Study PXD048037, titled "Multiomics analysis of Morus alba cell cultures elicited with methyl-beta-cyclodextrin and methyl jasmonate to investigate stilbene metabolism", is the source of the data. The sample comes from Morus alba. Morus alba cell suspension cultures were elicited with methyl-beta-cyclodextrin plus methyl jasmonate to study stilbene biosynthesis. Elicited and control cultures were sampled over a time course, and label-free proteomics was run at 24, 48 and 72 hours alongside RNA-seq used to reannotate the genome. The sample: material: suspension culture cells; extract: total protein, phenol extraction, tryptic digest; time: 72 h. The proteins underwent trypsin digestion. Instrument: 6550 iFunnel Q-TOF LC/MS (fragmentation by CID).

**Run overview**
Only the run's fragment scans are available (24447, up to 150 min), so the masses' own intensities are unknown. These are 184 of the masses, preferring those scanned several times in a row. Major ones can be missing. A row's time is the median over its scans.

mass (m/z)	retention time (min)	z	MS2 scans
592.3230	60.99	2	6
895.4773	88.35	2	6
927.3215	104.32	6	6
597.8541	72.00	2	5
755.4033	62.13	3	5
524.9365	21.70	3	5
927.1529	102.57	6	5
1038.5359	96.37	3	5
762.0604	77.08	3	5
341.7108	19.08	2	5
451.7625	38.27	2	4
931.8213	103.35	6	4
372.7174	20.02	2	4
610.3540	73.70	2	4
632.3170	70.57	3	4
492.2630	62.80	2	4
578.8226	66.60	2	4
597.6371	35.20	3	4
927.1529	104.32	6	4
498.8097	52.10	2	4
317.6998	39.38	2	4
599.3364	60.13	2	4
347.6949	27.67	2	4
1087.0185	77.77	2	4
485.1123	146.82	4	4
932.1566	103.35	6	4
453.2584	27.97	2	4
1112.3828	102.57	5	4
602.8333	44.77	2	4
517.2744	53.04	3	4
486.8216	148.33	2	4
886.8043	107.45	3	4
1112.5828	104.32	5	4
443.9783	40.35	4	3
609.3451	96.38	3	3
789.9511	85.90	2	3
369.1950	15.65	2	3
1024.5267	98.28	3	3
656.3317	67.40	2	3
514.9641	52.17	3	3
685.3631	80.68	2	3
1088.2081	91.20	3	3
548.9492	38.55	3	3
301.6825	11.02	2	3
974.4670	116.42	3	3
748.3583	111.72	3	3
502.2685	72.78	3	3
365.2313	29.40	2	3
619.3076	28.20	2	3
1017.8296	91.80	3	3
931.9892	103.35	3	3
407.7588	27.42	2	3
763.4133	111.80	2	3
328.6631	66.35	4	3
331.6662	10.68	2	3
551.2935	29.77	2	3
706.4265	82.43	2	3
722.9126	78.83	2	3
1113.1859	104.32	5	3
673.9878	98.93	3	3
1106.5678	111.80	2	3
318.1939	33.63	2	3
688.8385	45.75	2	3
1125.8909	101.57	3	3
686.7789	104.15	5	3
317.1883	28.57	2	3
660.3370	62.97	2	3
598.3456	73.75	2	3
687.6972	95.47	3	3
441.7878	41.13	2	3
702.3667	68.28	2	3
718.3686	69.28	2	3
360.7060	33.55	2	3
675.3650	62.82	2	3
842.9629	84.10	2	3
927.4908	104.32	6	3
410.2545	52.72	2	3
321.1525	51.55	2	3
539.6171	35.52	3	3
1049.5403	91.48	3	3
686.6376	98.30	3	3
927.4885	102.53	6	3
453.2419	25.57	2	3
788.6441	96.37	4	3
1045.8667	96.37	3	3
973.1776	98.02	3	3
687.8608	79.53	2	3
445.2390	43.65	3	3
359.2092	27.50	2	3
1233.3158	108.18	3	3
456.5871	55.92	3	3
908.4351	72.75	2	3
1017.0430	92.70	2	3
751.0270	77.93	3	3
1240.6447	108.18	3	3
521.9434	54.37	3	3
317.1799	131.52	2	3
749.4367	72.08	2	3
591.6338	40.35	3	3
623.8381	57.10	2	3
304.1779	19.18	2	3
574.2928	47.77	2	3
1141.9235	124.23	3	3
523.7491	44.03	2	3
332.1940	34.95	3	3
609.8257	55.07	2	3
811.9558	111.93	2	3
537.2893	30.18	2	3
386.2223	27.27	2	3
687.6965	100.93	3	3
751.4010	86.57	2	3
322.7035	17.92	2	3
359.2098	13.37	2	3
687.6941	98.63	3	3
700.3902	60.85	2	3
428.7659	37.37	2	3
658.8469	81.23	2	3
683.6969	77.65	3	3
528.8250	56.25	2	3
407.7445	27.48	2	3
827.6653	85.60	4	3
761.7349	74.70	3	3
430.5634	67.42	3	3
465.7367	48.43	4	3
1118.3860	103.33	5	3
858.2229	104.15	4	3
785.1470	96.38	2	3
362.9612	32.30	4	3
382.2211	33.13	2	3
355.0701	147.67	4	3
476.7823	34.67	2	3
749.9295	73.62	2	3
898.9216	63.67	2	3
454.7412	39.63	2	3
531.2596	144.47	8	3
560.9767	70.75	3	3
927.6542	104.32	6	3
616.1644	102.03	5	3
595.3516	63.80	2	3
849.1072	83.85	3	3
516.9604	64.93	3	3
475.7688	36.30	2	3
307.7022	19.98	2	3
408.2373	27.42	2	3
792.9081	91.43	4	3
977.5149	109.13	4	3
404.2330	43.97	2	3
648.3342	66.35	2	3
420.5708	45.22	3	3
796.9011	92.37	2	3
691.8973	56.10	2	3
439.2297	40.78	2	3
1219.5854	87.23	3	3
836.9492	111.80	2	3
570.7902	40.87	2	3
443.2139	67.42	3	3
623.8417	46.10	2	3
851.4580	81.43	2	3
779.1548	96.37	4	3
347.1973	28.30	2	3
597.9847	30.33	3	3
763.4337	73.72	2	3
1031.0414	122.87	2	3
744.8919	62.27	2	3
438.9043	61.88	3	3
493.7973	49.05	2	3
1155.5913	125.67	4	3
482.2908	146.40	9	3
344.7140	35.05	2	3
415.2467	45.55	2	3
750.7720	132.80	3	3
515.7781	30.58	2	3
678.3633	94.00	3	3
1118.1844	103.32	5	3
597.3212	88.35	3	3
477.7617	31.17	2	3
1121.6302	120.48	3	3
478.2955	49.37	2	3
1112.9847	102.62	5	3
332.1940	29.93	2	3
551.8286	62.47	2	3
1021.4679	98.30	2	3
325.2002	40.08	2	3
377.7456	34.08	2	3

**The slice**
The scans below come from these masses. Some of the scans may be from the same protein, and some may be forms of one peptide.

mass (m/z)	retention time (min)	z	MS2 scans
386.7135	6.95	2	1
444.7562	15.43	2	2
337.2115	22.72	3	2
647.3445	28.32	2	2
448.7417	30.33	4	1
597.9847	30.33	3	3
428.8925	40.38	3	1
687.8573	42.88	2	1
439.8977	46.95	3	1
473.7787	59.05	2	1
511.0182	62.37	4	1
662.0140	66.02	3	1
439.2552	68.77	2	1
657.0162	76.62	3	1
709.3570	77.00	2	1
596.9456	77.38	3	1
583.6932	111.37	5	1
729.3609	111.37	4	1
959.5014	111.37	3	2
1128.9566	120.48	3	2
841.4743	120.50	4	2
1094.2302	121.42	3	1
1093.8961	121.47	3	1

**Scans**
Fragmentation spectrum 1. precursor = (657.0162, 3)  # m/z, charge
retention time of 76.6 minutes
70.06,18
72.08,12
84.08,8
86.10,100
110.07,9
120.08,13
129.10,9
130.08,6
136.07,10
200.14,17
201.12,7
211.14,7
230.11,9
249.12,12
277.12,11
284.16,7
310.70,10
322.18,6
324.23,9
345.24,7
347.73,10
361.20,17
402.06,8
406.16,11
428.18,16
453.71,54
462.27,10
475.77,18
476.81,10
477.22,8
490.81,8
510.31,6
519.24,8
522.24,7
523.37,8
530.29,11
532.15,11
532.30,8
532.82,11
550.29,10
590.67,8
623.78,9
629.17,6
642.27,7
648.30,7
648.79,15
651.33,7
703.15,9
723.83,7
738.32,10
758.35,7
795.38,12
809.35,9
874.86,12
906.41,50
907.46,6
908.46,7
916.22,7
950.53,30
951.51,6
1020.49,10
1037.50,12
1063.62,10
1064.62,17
Ion assignments:
361.20 y2 +WR
738.32 y5 +DFD
809.35 y6 +A
906.41 y7 +P
453.71 y7++
723.83 y12++
200.14 b2 +KA
950.53 b9
475.77 b9++
1063.62 b10 +L
532.30 b10++
651.33 precursor-NH3+++
324.23 int(PIL)
428.18 int(PTND)
70.06 P immonium
86.10 L/I immonium
120.08 F immonium
Likeliest peptide: KAPILPTNDLPADFDWR
P(correct): 80%
Protein: Cysteine proteinase 15A (L484_019413, W9S1N3, Morus notabilis), if the peptide is right

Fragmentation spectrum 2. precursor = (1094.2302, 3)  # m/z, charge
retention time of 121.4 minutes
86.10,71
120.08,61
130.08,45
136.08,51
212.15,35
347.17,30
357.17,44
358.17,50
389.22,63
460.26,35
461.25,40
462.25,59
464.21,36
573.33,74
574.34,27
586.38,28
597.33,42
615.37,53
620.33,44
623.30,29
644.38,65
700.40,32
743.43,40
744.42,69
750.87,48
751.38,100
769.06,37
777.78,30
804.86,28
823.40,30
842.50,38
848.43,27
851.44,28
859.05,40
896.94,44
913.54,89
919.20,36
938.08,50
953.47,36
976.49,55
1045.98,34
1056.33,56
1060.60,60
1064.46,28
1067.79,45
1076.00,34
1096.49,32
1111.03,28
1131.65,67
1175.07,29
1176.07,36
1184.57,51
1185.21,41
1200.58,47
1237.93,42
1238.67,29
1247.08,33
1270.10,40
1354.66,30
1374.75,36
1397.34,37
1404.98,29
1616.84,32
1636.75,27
Ion assignments:
389.22 y3 +NQK
460.26 y4 +A
573.33 y5 +L
644.38 y6 +A
743.43 y7 +V
842.50 y8 +V
913.54 y9 +A
1060.60 y10 +F
1131.65 y11 +A
1374.75 y13 +NE
744.42 y14++ +I
1616.84 y15 +E
1238.67 b12
750.87 b14++ +DF
896.94 b16++ +YE
953.47 b17++ +I
130.08 y1-NH3
462.25 b5-H2O
823.40 b15-H2O++
1175.07 b21-H2O++
347.17 int(AFQ)
86.10 L/I immonium
120.08 F immonium
136.08 Y immonium
751.38 b14++ isotope
Likeliest peptide: AISHAGLEAFQIDFYEINEAFAVVALANQK via the M+1 peak
P(correct): 75%
Could also be: AISHAGLEAFQ(deam)IDFYEINEAFAVVALANQK - 10%
The extra dalton could be deamidation or an isotope peak.
Protein: Acetyl-CoA acetyltransferase 1 (AACT1, A0A1D8KVU8, Morus alba)

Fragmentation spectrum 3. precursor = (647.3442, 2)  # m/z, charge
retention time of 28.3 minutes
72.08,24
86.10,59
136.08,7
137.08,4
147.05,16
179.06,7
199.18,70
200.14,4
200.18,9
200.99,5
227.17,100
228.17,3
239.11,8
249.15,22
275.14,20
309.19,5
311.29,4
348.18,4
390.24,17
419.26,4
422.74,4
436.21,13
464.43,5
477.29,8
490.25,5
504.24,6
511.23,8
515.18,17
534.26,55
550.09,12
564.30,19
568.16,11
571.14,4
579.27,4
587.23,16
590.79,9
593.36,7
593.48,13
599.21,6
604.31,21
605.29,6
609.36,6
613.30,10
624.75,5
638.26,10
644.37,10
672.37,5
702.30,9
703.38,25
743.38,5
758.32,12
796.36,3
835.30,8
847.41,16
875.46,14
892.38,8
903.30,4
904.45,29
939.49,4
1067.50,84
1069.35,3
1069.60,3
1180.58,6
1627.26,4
Ion assignments:
348.18 y3 +NSK
490.25 y5 +AA
604.31 y6 +N
703.38 y7 +V
847.41 y9 +GS
904.45 y10 +G
1067.50 y11 +Y
534.26 y11++
1180.58 y12 +I
227.17 b2 +II
390.24 b3 +Y
875.46 b9
672.37 b7-H2O
199.18 a2
72.08 V immonium
86.10 L/I immonium
136.08 Y immonium
Likeliest peptide: IIYGGSVNAANSK
P(correct): 99%
Protein: Triosephosphate isomerase, cytosolic (L484_010743, W9S728, Morus notabilis)

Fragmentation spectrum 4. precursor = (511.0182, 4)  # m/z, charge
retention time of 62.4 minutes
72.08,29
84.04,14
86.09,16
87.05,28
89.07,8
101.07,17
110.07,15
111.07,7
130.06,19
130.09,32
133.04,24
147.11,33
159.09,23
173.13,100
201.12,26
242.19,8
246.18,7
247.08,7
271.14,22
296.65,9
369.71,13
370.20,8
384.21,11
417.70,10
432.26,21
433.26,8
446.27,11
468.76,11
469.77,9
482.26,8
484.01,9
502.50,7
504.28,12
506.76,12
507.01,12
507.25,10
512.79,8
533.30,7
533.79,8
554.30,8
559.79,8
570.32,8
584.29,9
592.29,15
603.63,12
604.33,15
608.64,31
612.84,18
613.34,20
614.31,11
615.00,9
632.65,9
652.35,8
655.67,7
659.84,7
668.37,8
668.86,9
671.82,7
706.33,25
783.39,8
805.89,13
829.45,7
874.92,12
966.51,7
Ion assignments:
147.11 y1 +K
246.18 y2 +V
432.26 y3 +W
592.29 y4 +C(cam)
296.65 y4++
706.33 y5 +N
417.70 y6++ +Q
614.31 y15+++
201.12 b2 +SL
829.45 b7
966.51 b8 +H
533.30 b9++ +V
604.33 b11++ +AA
668.37 b12++ +Q
130.09 y1-NH3
671.82 y11-NH3++
659.84 b12-NH3++
173.13 a2
506.76 precursor-NH3++++
271.14 int(AAQ)
72.08 V immonium
84.04 Q-NH3 immonium
86.09 L/I immonium
87.05 N immonium
110.07 H immonium
133.04 C(cam) immonium
159.09 W immonium
668.86 b12++ isotope
Likeliest peptide: SLLRPDFHVAAQNC(cam)WVK
P(correct): 99%
Protein: Triosephosphate isomerase, cytosolic (L484_010743, W9S728, Morus notabilis)

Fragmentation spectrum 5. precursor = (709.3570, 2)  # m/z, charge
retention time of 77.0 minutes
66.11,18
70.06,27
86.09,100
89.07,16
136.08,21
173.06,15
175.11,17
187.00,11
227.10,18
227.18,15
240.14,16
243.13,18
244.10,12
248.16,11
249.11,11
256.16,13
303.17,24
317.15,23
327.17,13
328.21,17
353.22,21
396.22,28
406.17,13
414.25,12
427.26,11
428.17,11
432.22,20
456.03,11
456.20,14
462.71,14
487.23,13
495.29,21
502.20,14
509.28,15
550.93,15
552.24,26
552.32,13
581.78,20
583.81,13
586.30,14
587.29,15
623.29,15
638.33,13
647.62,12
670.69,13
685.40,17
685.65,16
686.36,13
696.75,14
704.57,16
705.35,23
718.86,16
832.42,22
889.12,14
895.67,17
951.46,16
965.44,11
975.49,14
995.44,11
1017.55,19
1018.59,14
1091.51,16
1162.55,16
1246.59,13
Ion assignments:
303.17 y2 +QR
432.22 y3 +E
832.42 y7
1091.51 y9 +C(cam)V
1162.55 y10 +A
581.78 y10++
638.33 y11++ +I
487.23 b4
586.30 b5 +V
86.09 L/I immonium
Likeliest peptide: (carb)-VIAC(cam)VGETLEQR
P(correct): 85%
Protein: Triosephosphate isomerase, cytosolic (L484_010743, W9S728, Morus notabilis)

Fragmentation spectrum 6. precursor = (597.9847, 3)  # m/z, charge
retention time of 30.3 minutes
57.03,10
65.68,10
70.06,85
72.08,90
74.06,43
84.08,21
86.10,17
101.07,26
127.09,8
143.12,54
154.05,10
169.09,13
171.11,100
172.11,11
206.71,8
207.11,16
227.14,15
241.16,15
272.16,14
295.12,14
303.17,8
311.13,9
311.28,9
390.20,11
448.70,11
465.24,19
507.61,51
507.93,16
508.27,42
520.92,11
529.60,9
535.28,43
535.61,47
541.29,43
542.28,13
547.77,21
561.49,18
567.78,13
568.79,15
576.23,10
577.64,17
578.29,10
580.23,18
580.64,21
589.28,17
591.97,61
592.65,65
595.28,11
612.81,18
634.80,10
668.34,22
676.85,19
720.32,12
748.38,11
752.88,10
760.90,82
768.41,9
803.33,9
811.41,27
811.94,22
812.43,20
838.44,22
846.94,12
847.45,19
Ion assignments:
74.06 y1++ +K
612.81 y10++
676.85 y11++ +Q
760.90 y13++ +PA
811.41 y14++ +T
846.94 y15++ +A
171.11 b2 +VA
272.16 b3 +T
568.79 y9-NH3++
668.34 y11-NH3++
838.44 y15-NH3++
143.12 a2
591.97 precursor-H2O+++
70.06 P immonium
72.08 V immonium
84.08 K-NH3 immonium
86.10 L/I immonium
172.11 b2 isotope
847.45 y15++ isotope
Likeliest peptide: VATPAQAQEVHDELRK
P(correct): 90%
Protein: Triosephosphate isomerase, cytosolic (L484_010743, W9S728, Morus notabilis)

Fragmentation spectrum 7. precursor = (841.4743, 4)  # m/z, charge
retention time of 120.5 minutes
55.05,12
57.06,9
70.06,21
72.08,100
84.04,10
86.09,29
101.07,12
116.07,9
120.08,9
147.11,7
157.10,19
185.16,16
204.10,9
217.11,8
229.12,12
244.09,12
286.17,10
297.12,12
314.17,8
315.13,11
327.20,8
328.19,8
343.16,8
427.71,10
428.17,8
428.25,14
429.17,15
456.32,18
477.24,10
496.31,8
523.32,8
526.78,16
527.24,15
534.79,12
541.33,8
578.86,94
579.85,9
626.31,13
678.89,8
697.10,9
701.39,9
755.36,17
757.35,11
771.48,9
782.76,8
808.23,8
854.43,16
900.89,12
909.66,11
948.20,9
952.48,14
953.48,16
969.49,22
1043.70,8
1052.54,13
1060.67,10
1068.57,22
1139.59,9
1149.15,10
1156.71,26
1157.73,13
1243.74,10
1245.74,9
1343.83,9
Ion assignments:
147.11 y1 +K
456.32 y4 +PLV
1156.71 y10
578.86 y10++
1243.74 y11 +S
327.20 b3 +IVN
428.25 b4 +T
541.33 b5 +L
969.49 b9
1068.57 b10 +V
523.32 b5-H2O
185.16 a2
229.12 int(VE)
244.09 int(NE)
314.17 int(DVV)
328.19 int(VVE)
343.16 int(QDV)
429.17 int(NEGQ)
527.24 int(PSQDV)
70.06 P immonium
72.08 V immonium
86.09 L/I immonium
120.08 F immonium
Likeliest peptide: IVNTLNEGQVPSQDVVEVVVSPPFVFLPLVK
P(correct): 90%
Protein: Triosephosphate isomerase, cytosolic (L484_010743, W9S728, Morus notabilis)

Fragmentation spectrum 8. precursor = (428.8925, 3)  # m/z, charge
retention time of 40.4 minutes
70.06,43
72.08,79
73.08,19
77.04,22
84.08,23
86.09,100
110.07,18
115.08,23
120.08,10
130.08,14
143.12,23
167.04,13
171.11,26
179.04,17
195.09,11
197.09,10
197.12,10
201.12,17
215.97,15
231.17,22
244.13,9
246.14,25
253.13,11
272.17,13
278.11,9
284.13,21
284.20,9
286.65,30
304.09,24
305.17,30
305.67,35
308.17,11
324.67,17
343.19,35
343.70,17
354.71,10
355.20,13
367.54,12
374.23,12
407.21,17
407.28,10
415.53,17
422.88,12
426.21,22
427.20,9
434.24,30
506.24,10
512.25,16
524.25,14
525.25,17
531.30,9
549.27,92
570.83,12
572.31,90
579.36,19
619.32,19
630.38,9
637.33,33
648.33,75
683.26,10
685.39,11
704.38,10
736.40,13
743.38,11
Ion assignments:
434.24 y4
549.27 y5 +D
648.33 y6 +V
324.67 y6++
171.11 b2 +LG
308.17 b3 +H
524.25 b5 +DT
637.33 b6 +I
736.40 b7 +V
130.08 y1-NH3
506.24 b5-H2O
619.32 b6-H2O
143.12 a2
422.88 precursor-H2O+++
195.09 int(GH)
72.08 V immonium
84.08 K-NH3 immonium
86.09 L/I immonium
110.07 H immonium
Likeliest peptide: LGHDTIVDGMVK
P(correct): 99%
Protein: a variant or close relative of Acetyl-CoA acetyltransferase 1 (AACT1, A0A1D8KVU8, Morus alba)

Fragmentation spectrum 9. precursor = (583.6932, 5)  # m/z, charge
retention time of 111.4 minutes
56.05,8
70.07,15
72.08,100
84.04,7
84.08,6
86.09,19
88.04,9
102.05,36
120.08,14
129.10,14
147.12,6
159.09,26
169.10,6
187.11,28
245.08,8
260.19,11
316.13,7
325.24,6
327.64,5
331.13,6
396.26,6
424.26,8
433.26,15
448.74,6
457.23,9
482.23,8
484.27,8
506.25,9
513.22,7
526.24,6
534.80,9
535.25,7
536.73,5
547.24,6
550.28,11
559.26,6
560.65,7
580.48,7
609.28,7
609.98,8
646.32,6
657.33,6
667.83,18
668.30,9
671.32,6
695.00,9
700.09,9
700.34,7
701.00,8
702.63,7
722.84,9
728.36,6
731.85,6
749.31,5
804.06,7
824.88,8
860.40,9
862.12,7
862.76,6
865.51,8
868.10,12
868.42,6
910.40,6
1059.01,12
Ion assignments:
147.12 y1 +K
260.19 y2 +L
865.51 y7
433.26 y7++
731.85 y12++
824.88 y13++ +W
671.32 b6
448.74 b8++ +KP
129.10 y1-H2O
424.26 y7-H2O++
609.28 y10-NH3++
722.84 y12-H2O++
187.11 a2
245.08 int(DE)
316.13 int(EW)
396.26 int(KPVA)
457.23 int(VDEL)
70.07 P immonium
72.08 V immonium
84.04 E-H2O immonium
84.08 K-NH3 immonium
86.09 L/I immonium
88.04 D immonium
102.05 E immonium
120.08 F immonium
159.09 W immonium
Likeliest peptide: VDVDELKPVAAEWEVEAMPTFLFLK, carrying a calcium ion in place of two protons (+37.947 Da) at an undetermined site
P(correct): 40%
Protein: Thioredoxin H-type 1 (L484_021898, W9S3Z3, Morus notabilis), if the peptide is right

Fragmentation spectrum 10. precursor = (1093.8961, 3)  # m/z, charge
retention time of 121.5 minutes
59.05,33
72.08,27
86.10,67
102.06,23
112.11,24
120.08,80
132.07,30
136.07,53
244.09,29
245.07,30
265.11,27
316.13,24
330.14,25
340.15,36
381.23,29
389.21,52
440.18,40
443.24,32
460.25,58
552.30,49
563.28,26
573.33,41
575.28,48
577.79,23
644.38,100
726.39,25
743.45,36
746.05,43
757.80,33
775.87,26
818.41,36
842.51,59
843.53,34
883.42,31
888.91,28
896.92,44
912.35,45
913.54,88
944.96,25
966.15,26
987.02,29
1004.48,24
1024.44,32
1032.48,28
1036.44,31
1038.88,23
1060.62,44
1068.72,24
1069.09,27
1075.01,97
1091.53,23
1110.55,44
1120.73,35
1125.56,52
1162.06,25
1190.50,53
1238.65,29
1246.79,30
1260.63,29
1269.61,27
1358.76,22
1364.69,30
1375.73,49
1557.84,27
Ion assignments:
389.21 y3 +NQK
460.25 y4 +A
573.33 y5 +L
644.38 y6 +A
743.45 y7 +V
842.51 y8 +V
913.54 y9 +A
1060.62 y10 +F
1125.56 b11
563.28 b11++
1238.65 b12 +I
896.92 b16++
1075.01 b19++ +INE
1110.55 b20++ +A
944.96 b17-NH3++
1260.63 b23-NH3++
440.18 int(FYE)
72.08 V immonium
86.10 L/I immonium
102.06 E immonium
120.08 F immonium
136.07 Y immonium
Likeliest peptide: AISHAGLEAFQIDFYEINEAFAVVALANQK
P(correct): 90%
Protein: Acetyl-CoA acetyltransferase 1 (AACT1, A0A1D8KVU8, Morus alba)

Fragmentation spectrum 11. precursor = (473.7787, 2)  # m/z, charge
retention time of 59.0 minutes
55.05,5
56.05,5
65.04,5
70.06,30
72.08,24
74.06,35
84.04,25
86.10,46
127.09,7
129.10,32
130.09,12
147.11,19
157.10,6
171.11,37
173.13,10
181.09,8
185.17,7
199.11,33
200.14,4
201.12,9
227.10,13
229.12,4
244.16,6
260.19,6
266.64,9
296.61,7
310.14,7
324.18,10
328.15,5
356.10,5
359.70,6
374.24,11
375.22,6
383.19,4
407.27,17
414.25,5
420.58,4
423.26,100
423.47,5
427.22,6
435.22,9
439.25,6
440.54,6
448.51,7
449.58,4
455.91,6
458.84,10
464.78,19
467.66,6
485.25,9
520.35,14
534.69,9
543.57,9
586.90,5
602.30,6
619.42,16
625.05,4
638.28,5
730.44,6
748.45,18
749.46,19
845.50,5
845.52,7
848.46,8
Ion assignments:
147.11 y1 +K
260.19 y2 +L
407.27 y3 +F
520.35 y4 +I
619.42 y5 +V
748.45 y6 +E
845.52 y7 +P
423.26 y7++
199.11 b2 +TP
328.15 b3 +E
427.22 b4 +V
129.10 y1-H2O
130.09 y1-NH3
730.44 y6-H2O
414.25 y7-H2O++
181.09 b2-H2O
310.14 b3-H2O
74.06 a1
171.11 a2
464.78 precursor-H2O++
227.10 int(PE)
70.06 P immonium
72.08 V immonium
84.04 E-H2O immonium
86.10 L/I immonium
Likeliest peptide: TPEVIFLK
P(correct): 90%
Protein: Thioredoxin H-type 1 (L484_021898, W9S3Z3, Morus notabilis)

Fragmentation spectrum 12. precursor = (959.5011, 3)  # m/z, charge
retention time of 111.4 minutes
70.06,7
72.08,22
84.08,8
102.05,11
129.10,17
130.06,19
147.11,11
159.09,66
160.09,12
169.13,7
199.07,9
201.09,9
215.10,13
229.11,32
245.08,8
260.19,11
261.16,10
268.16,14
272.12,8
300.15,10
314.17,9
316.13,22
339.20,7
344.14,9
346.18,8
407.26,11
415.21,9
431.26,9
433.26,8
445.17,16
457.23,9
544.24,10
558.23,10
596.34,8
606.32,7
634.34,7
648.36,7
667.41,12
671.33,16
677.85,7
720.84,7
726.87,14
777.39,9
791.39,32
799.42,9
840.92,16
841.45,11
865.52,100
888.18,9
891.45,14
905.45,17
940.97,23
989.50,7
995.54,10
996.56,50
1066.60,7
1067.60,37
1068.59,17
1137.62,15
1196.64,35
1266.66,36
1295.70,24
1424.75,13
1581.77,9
Ion assignments:
260.19 y2 +LK
407.26 y3 +F
667.41 y5 +FL
865.52 y7 +PT
433.26 y7++
996.56 y8 +M
1067.60 y9 +A
1196.64 y10 +E
1295.70 y11 +V
648.36 y11++
1424.75 y12 +E
215.10 b2 +VD
314.17 b3 +V
558.23 b5 +DE
671.33 b6 +L
799.42 b7 +K
995.54 b9 +PV
1137.62 b11 +AA
1266.66 b12 +E
726.87 b13++ +W
1581.77 b14 +E
791.39 b14++
840.92 b15++ +V
905.45 b16++ +E
940.97 b17++ +A
129.10 y1-H2O
201.09 int(AE)
245.08 int(DE)
268.16 int(PVA)
272.12 int(AAE)
316.13 int(EW)
344.14 int(VDE)
445.17 int(EWE)
457.23 int(VDEL)
606.32 int(PTFLF)
70.06 P immonium
72.08 V immonium
102.05 E immonium
159.09 W immonium
Likeliest peptide: VDVDELKPVAAEWEVEAMPTFLFLK
P(correct): 99%
Protein: Thioredoxin H-type 1 (L484_021898, W9S3Z3, Morus notabilis)

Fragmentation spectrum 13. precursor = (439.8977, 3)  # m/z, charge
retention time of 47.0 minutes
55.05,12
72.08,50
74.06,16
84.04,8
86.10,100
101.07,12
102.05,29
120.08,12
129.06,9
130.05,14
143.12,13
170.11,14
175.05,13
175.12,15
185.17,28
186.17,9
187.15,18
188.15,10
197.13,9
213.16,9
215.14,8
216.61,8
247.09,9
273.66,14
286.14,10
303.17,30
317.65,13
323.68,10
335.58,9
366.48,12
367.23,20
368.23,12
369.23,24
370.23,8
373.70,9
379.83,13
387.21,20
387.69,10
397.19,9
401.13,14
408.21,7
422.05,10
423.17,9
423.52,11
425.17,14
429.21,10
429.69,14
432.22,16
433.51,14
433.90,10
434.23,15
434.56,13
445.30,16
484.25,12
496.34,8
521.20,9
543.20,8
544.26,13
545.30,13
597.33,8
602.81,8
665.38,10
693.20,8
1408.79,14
Relative to scan 5, the neutral mass is about 100.03 Da lighter. The peaks in common include that scan's y2 and y3. Moved by the same mass: scan 5's b4 to 387.21.
Ion assignments:
175.12 y1 +R
303.17 y2 +Q
432.22 y3 +E
216.61 y3++
545.30 y4 +L
323.68 y5++ +T
213.16 b2 +VI
387.21 b4 +AC
408.21 y7-NH3++
544.26 y10-H2O++
185.17 a2
433.90 precursor-H2O+++
286.14 int(VGE)
72.08 V immonium
74.06 T immonium
84.04 E-H2O immonium
86.10 L/I immonium
102.05 E immonium
434.23 precursor-H2O+++ isotope
Likeliest peptide: VIACVGETLEQR
P(correct): 99%
Protein: Triosephosphate isomerase, cytosolic (L484_010743, W9S728, Morus notabilis)

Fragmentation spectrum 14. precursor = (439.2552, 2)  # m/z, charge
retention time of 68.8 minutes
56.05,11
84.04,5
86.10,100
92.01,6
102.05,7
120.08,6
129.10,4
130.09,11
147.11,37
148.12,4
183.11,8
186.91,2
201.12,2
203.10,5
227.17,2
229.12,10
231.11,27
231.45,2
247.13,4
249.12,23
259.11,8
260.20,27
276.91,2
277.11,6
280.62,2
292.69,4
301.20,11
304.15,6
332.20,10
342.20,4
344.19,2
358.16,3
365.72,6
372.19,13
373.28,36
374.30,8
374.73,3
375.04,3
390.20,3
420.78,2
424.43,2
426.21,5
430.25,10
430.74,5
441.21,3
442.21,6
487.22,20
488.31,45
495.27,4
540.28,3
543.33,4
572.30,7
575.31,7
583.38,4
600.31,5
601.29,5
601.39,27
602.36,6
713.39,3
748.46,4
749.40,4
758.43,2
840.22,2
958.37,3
Ion assignments:
147.11 y1 +K
260.20 y2 +L
373.28 y3 +I
488.31 y4 +D
601.39 y5 +I
301.20 y5++
748.46 y6 +F
374.73 y6++
277.11 b2 +EF
390.20 b3 +I
129.10 y1-H2O
130.09 y1-NH3
583.38 y5-H2O
292.69 y5-NH3++
365.72 y6-H2O++
259.11 b2-H2O
372.19 b3-H2O
487.22 b4-H2O
600.31 b5-H2O
713.39 b6-H2O
249.12 a2
430.25 precursor-H2O++
430.74 precursor-NH3++
201.12 int(ID-CO)
227.17 int(IL)
229.12 int(ID)
342.20 int(IDI)
86.10 L/I immonium
120.08 F immonium
Likeliest peptide: EFIDILK
P(correct): 50%
Could also be: EFIDIIK - 50%
The sequence fits with Ile and with Leu.
Protein: Triosephosphate isomerase, cytosolic (L484_010743, W9S728, Morus notabilis)

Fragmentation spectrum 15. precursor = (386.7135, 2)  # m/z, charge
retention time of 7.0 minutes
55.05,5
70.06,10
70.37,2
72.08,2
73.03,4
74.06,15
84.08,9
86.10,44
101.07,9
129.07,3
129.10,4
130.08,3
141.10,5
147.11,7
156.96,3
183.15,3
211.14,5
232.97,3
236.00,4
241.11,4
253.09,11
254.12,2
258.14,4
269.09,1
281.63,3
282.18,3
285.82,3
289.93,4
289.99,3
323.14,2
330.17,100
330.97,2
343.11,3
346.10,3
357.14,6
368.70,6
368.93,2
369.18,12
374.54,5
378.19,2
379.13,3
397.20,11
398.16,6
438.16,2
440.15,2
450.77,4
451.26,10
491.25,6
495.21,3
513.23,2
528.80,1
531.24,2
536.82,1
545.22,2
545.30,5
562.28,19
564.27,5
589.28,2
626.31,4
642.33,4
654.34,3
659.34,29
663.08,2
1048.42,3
Ion assignments:
491.25 y4
562.28 y5 +A
659.34 y6 +P
330.17 y6++
211.14 b2 +LP
282.18 b3 +A
397.20 b4 +D
626.31 b6 +TQ
130.08 y1-NH3
258.14 y2-NH3
183.15 a2
513.23 int(PADTQ)
70.06 P immonium
86.10 L/I immonium
101.07 Q immonium
Likeliest peptide: LPADTQK
P(correct): 98%
Protein: Cysteine proteinase 15A (L484_019413, W9S1N3, Morus notabilis)

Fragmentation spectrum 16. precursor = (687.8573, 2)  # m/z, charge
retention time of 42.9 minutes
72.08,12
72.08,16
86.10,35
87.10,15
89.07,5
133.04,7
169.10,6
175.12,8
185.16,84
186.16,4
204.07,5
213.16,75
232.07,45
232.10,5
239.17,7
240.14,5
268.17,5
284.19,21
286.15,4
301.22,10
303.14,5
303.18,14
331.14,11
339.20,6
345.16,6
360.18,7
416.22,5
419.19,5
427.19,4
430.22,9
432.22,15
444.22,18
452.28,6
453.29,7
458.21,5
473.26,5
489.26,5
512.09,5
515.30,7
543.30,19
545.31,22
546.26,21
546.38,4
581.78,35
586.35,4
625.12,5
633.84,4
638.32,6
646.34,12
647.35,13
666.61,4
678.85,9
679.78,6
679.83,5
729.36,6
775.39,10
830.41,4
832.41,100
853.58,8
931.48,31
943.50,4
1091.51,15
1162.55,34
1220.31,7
Compared with scan 13, the neutral mass is about 57.03 Da heavier. Recurring here: that scan's b2, y1, y2, y3 and y4.
Ion assignments:
175.12 y1 +R
303.18 y2 +Q
432.22 y3 +E
545.31 y4 +L
646.34 y5 +T
775.39 y6 +E
832.41 y7 +G
931.48 y8 +V
1091.51 y9 +C(cam)
546.26 y9++
1162.55 y10 +A
581.78 y10++
638.32 y11++ +I
213.16 b2 +VI
284.19 b3 +A
444.22 b4 +C(cam)
543.30 b5 +V
729.36 b7 +GE
830.41 b8 +T
943.50 b9 +L
286.15 y2-NH3
185.16 a2
515.30 a5
678.85 precursor-H2O++
331.14 int(AC(cam)V)
345.16 int(IAC(cam))
72.08 V immonium
86.10 L/I immonium
133.04 C(cam) immonium
Likeliest peptide: VIAC(cam)VGETLEQR
P(correct): 99%
Protein: Triosephosphate isomerase, cytosolic (L484_010743, W9S728, Morus notabilis)

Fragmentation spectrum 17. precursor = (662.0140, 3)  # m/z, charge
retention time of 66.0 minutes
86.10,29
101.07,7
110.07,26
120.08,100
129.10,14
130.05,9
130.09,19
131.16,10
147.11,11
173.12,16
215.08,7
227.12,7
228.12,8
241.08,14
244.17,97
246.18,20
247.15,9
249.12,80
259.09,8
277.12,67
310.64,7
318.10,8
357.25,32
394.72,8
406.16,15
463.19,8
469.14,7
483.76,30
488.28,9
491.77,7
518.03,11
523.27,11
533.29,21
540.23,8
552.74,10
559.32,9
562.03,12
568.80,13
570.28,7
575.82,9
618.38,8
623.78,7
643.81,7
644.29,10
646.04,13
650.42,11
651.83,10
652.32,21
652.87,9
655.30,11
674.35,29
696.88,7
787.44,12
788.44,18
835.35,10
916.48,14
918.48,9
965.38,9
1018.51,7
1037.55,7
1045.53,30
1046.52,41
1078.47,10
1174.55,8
Relative to scan 4, this peptide measures about 57.02 Da lighter. The peaks in common include scan 4's b9++, y1 and y2.
Ion assignments:
147.11 y1 +K
246.18 y2 +V
1018.51 y9
651.83 y11++ +FH
483.76 b8++
533.29 b9++ +V
568.80 b10++ +A
129.10 y1-H2O
130.09 y1-NH3
86.10 L/I immonium
101.07 Q immonium
110.07 H immonium
120.08 F immonium
Likeliest peptide: SLLRPDFHVAAQNCWVK
P(correct): 70%
Protein: Triosephosphate isomerase, cytosolic (L484_010743, W9S728, Morus notabilis), if the peptide is right

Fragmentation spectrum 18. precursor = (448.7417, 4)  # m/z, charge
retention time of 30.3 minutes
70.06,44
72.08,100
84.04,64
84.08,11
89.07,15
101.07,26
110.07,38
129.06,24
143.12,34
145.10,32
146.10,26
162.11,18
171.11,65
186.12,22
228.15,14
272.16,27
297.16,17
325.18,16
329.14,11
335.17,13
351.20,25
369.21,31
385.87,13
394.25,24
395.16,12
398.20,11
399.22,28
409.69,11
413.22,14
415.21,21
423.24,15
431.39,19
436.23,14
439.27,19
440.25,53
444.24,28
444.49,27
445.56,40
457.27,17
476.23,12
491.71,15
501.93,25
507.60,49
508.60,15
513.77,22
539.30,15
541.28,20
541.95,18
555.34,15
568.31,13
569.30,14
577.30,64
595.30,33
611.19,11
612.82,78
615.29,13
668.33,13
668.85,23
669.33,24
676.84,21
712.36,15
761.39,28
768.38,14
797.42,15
The same neutral mass as scan 6, in a different charge state and at about the same time. The peaks in common include scan 6's b2, b3, y10++ and y11++.
Ion assignments:
797.42 y6
399.22 y6++
577.30 y9++ +QEV
612.82 y10++ +A
676.84 y11++ +Q
712.36 y12++ +A
507.60 y13+++ +P
541.28 y14+++ +T
171.11 b2 +VA
272.16 b3 +T
440.25 b5 +PA
568.31 b6 +Q
668.33 y11-NH3++
351.20 b4-H2O
615.29 b12-H2O++
143.12 a2
444.24 precursor-H2O++++
444.49 precursor-NH3++++
398.20 int(TPAQ)
70.06 P immonium
72.08 V immonium
84.04 E-H2O immonium
84.08 K-NH3 immonium
101.07 Q immonium
110.07 H immonium
Likeliest peptide: VATPAQAQEVHDELRK
P(correct): 90%
Protein: Triosephosphate isomerase, cytosolic (L484_010743, W9S728, Morus notabilis)

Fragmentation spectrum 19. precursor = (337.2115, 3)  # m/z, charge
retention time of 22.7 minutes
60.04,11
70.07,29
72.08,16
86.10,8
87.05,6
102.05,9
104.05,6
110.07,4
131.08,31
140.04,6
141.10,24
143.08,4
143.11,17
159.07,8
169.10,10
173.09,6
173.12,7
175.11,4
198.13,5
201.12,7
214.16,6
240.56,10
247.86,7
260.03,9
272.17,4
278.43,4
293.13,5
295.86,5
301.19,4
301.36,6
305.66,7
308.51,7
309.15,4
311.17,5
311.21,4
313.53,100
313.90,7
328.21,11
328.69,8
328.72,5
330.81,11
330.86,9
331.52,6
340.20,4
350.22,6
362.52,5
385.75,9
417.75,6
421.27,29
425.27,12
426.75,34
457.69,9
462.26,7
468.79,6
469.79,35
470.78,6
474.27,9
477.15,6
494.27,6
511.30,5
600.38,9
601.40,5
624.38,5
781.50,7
Ion assignments:
175.11 y1 +R
272.17 y2 +P
600.38 y5 +SIK
350.22 y6++ +V
385.75 y7++ +A
421.27 y8++ +A
469.79 y9++ +P
313.53 y9+++
169.10 b2 +AP
311.17 b4 +AA
141.10 a2
60.04 S immonium
70.07 P immonium
72.08 V immonium
86.10 L/I immonium
Likeliest peptide: APAAVSIKPR
P(correct): 99%
Protein: Acetyl-CoA acetyltransferase 1 (AACT1, A0A1D8KVU8, Morus alba)

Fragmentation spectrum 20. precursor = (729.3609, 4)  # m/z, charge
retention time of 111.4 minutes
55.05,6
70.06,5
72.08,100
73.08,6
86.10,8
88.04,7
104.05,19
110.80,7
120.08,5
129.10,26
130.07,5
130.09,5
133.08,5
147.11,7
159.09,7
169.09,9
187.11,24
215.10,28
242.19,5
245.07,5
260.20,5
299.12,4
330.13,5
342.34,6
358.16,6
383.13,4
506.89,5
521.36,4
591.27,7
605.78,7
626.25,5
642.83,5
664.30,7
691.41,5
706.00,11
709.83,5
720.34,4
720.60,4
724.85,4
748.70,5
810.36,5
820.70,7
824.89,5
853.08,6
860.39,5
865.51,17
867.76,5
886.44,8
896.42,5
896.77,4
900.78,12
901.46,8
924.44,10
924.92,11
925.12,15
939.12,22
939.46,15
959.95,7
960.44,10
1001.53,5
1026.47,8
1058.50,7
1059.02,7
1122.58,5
Against scan 12, the neutral mass is about 37.93 Da heavier. Shared peaks include scan 12's b2, y2 and y7. Moved by the same mass, divided by the ion's charge: that scan's b16++ to 924.44, b17++ to 959.95.
Ion assignments:
147.11 y1 +K
260.20 y2 +L
865.51 y7
824.89 y13++
924.92 y15++ +AE
960.44 y16++ +A
1058.50 y18++ +PV
1122.58 y19++ +K
748.70 y19+++
867.76 y22+++ +DEL
900.78 y23+++ +V
939.12 y24+++ +D
215.10 b2 +VD
924.44 b16++
959.95 b17++ +A
129.10 y1-H2O
130.09 y1-NH3
242.19 y2-H2O
187.11 a2
724.85 precursor-H2O++++
245.07 int(DE)
330.13 int(DVD)
70.06 P immonium
72.08 V immonium
86.10 L/I immonium
88.04 D immonium
104.05 M immonium
120.08 F immonium
159.09 W immonium
Likeliest peptide: VDVDELKPVAAEWEVEAMPTFLFLK plus a calcium ion in place of two protons (+37.947 Da), site not determined
P(correct): 90%
Protein: Thioredoxin H-type 1 (L484_021898, W9S3Z3, Morus notabilis)

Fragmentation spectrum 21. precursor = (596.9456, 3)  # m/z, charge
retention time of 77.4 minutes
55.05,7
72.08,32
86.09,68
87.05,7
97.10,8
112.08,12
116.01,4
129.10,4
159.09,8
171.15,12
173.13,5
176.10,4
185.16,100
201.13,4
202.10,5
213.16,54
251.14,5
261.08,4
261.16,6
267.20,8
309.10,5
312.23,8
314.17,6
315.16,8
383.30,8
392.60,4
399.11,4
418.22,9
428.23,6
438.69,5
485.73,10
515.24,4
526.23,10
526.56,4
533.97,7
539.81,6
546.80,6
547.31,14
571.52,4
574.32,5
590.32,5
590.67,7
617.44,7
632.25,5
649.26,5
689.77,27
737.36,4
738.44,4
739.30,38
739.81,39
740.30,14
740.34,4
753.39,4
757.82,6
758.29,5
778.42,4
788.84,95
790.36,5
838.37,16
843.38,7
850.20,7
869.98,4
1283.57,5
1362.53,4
Ion assignments: -
Likeliest peptide: unassigned

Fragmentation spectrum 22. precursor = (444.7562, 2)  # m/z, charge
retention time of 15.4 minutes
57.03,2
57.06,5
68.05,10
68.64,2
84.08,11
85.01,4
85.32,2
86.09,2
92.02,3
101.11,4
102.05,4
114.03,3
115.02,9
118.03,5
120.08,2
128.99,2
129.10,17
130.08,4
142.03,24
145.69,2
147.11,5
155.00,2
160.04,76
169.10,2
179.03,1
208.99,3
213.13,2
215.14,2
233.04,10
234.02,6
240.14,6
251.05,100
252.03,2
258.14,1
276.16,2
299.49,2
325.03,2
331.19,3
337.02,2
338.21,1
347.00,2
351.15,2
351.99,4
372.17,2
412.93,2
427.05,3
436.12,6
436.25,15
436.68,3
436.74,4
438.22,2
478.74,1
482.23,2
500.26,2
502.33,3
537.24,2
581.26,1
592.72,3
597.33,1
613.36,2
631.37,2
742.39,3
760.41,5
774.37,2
Ion assignments:
147.11 y1 +K
276.16 y2 +E
502.33 y4 +LL
631.37 y5 +E
760.41 y6 +E
258.14 b2 +KE
500.26 b4 +EL
613.36 b5 +L
742.39 b6 +E
129.10 y1-H2O
130.08 y1-NH3
240.14 b2-H2O
101.11 a1
436.25 precursor-NH3++
84.08 K-NH3 immonium
86.09 L/I immonium
Likeliest peptide: KEELLEK
P(correct): 90%
Protein: Thioredoxin H-type 1 (L484_021898, W9S3Z3, Morus notabilis)

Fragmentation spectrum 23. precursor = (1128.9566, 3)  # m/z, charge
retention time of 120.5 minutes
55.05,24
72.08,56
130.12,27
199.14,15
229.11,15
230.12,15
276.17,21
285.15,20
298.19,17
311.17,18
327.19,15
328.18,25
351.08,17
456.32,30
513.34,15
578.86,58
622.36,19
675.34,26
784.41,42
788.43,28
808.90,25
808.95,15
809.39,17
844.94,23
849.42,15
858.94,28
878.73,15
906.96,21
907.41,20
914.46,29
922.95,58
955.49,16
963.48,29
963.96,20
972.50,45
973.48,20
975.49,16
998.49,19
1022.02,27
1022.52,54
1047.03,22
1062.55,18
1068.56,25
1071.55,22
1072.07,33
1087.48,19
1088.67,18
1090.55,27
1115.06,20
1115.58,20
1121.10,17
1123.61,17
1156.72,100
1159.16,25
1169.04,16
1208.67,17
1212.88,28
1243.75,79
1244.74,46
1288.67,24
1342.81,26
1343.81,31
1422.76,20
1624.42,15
Ion assignments:
456.32 y4
1156.72 y10
578.86 y10++
1243.75 y11 +S
622.36 y11++
1342.81 y12 +V
1159.16 y21++
1208.67 y22++ +V
1422.76 y26++
784.41 b7
1068.56 b10 +GQV
285.15 int(GQV)
72.08 V immonium
1343.81 y12 isotope
Likeliest peptide: IVNTLNEGQVPSQDVVEVVVSPPFVFLPLVK + a sodium ion in place of a proton (+21.982 Da) (site open)
P(correct): 40%
Protein: Triosephosphate isomerase, cytosolic (L484_010743, W9S728, Morus notabilis), if the peptide is right

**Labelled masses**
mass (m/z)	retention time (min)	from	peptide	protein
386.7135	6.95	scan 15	LPADTQK	Cysteine proteinase 15A (W9S1N3)
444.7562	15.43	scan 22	KEELLEK	Thioredoxin H-type 1 (W9S3Z3)
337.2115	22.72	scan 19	APAAVSIKPR	AACT1
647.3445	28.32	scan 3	IIYGGSVNAANSK	Triosephosphate isomerase, cytosolic (W9S728)
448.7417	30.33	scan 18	VATPAQAQEVHDELRK	Triosephosphate isomerase, cytosolic (W9S728)
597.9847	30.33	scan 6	VATPAQAQEVHDELRK	Triosephosphate isomerase, cytosolic (W9S728)
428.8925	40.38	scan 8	LGHDTIVDGMVK	a variant or close relative of AACT1
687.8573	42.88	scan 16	VIAC(cam)VGETLEQR	Triosephosphate isomerase, cytosolic (W9S728)
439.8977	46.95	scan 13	VIACVGETLEQR	Triosephosphate isomerase, cytosolic (W9S728)
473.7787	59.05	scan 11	TPEVIFLK	Thioredoxin H-type 1 (W9S3Z3)
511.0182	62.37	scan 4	SLLRPDFHVAAQNC(cam)WVK	Triosephosphate isomerase, cytosolic (W9S728)
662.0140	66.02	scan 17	SLLRPDFHVAAQNCWVK (uncertain)	Triosephosphate isomerase, cytosolic (W9S728), if the peptide is right
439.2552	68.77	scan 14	EFIDILK (I or L uncertain)	Triosephosphate isomerase, cytosolic (W9S728)
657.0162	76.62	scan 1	KAPILPTNDLPADFDWR (uncertain)	Cysteine proteinase 15A (W9S1N3), if the peptide is right
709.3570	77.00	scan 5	(carb)-VIAC(cam)VGETLEQR	Triosephosphate isomerase, cytosolic (W9S728)
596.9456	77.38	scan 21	not assigned	-
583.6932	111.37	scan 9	VDVDELKPVAAEWEVEAMPTFLFLK, carrying a calcium ion in place of two protons (+37.947 Da) at an undetermined site (only a guess)	Thioredoxin H-type 1 (W9S3Z3), if the peptide is right
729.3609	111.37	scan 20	VDVDELKPVAAEWEVEAMPTFLFLK + a calcium ion in place of two protons (+37.947 Da) (site open)	Thioredoxin H-type 1 (W9S3Z3)
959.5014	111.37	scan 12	VDVDELKPVAAEWEVEAMPTFLFLK	Thioredoxin H-type 1 (W9S3Z3)
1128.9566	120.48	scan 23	IVNTLNEGQVPSQDVVEVVVSPPFVFLPLVK plus a sodium ion in place of a proton (+21.982 Da), site not determined (only a guess)	Triosephosphate isomerase, cytosolic (W9S728), if the peptide is right
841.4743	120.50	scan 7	IVNTLNEGQVPSQDVVEVVVSPPFVFLPLVK	Triosephosphate isomerase, cytosolic (W9S728)
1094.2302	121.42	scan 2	AISHAGLEAFQIDFYEINEAFAVVALANQK via the M+1 peak (uncertain)	AACT1
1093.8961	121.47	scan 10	AISHAGLEAFQIDFYEINEAFAVVALANQK	AACT1

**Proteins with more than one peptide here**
- Scans 2, 8, 10 and 19: 3 peptides of Acetyl-CoA acetyltransferase 1 (AACT1, A0A1D8KVU8, Morus alba) or of its close relatives.
- Scans 3, 4, 5, 6, 7, 13, 14, 16 and 18: 6 peptides of Triosephosphate isomerase, cytosolic (L484_010743, W9S728, Morus notabilis). These scans cover residues 23-70, 124-135, 176-191, 207-219 and 240-246 of its 254 residues. Scans 17 and 23 may belong here too.
- Scans 11, 12, 20 and 22: 3 peptides of Thioredoxin H-type 1 (L484_021898, W9S3Z3, Morus notabilis). These scans cover residues 115-147 and 160-166 of its 174 residues. Scan 9 may belong here too.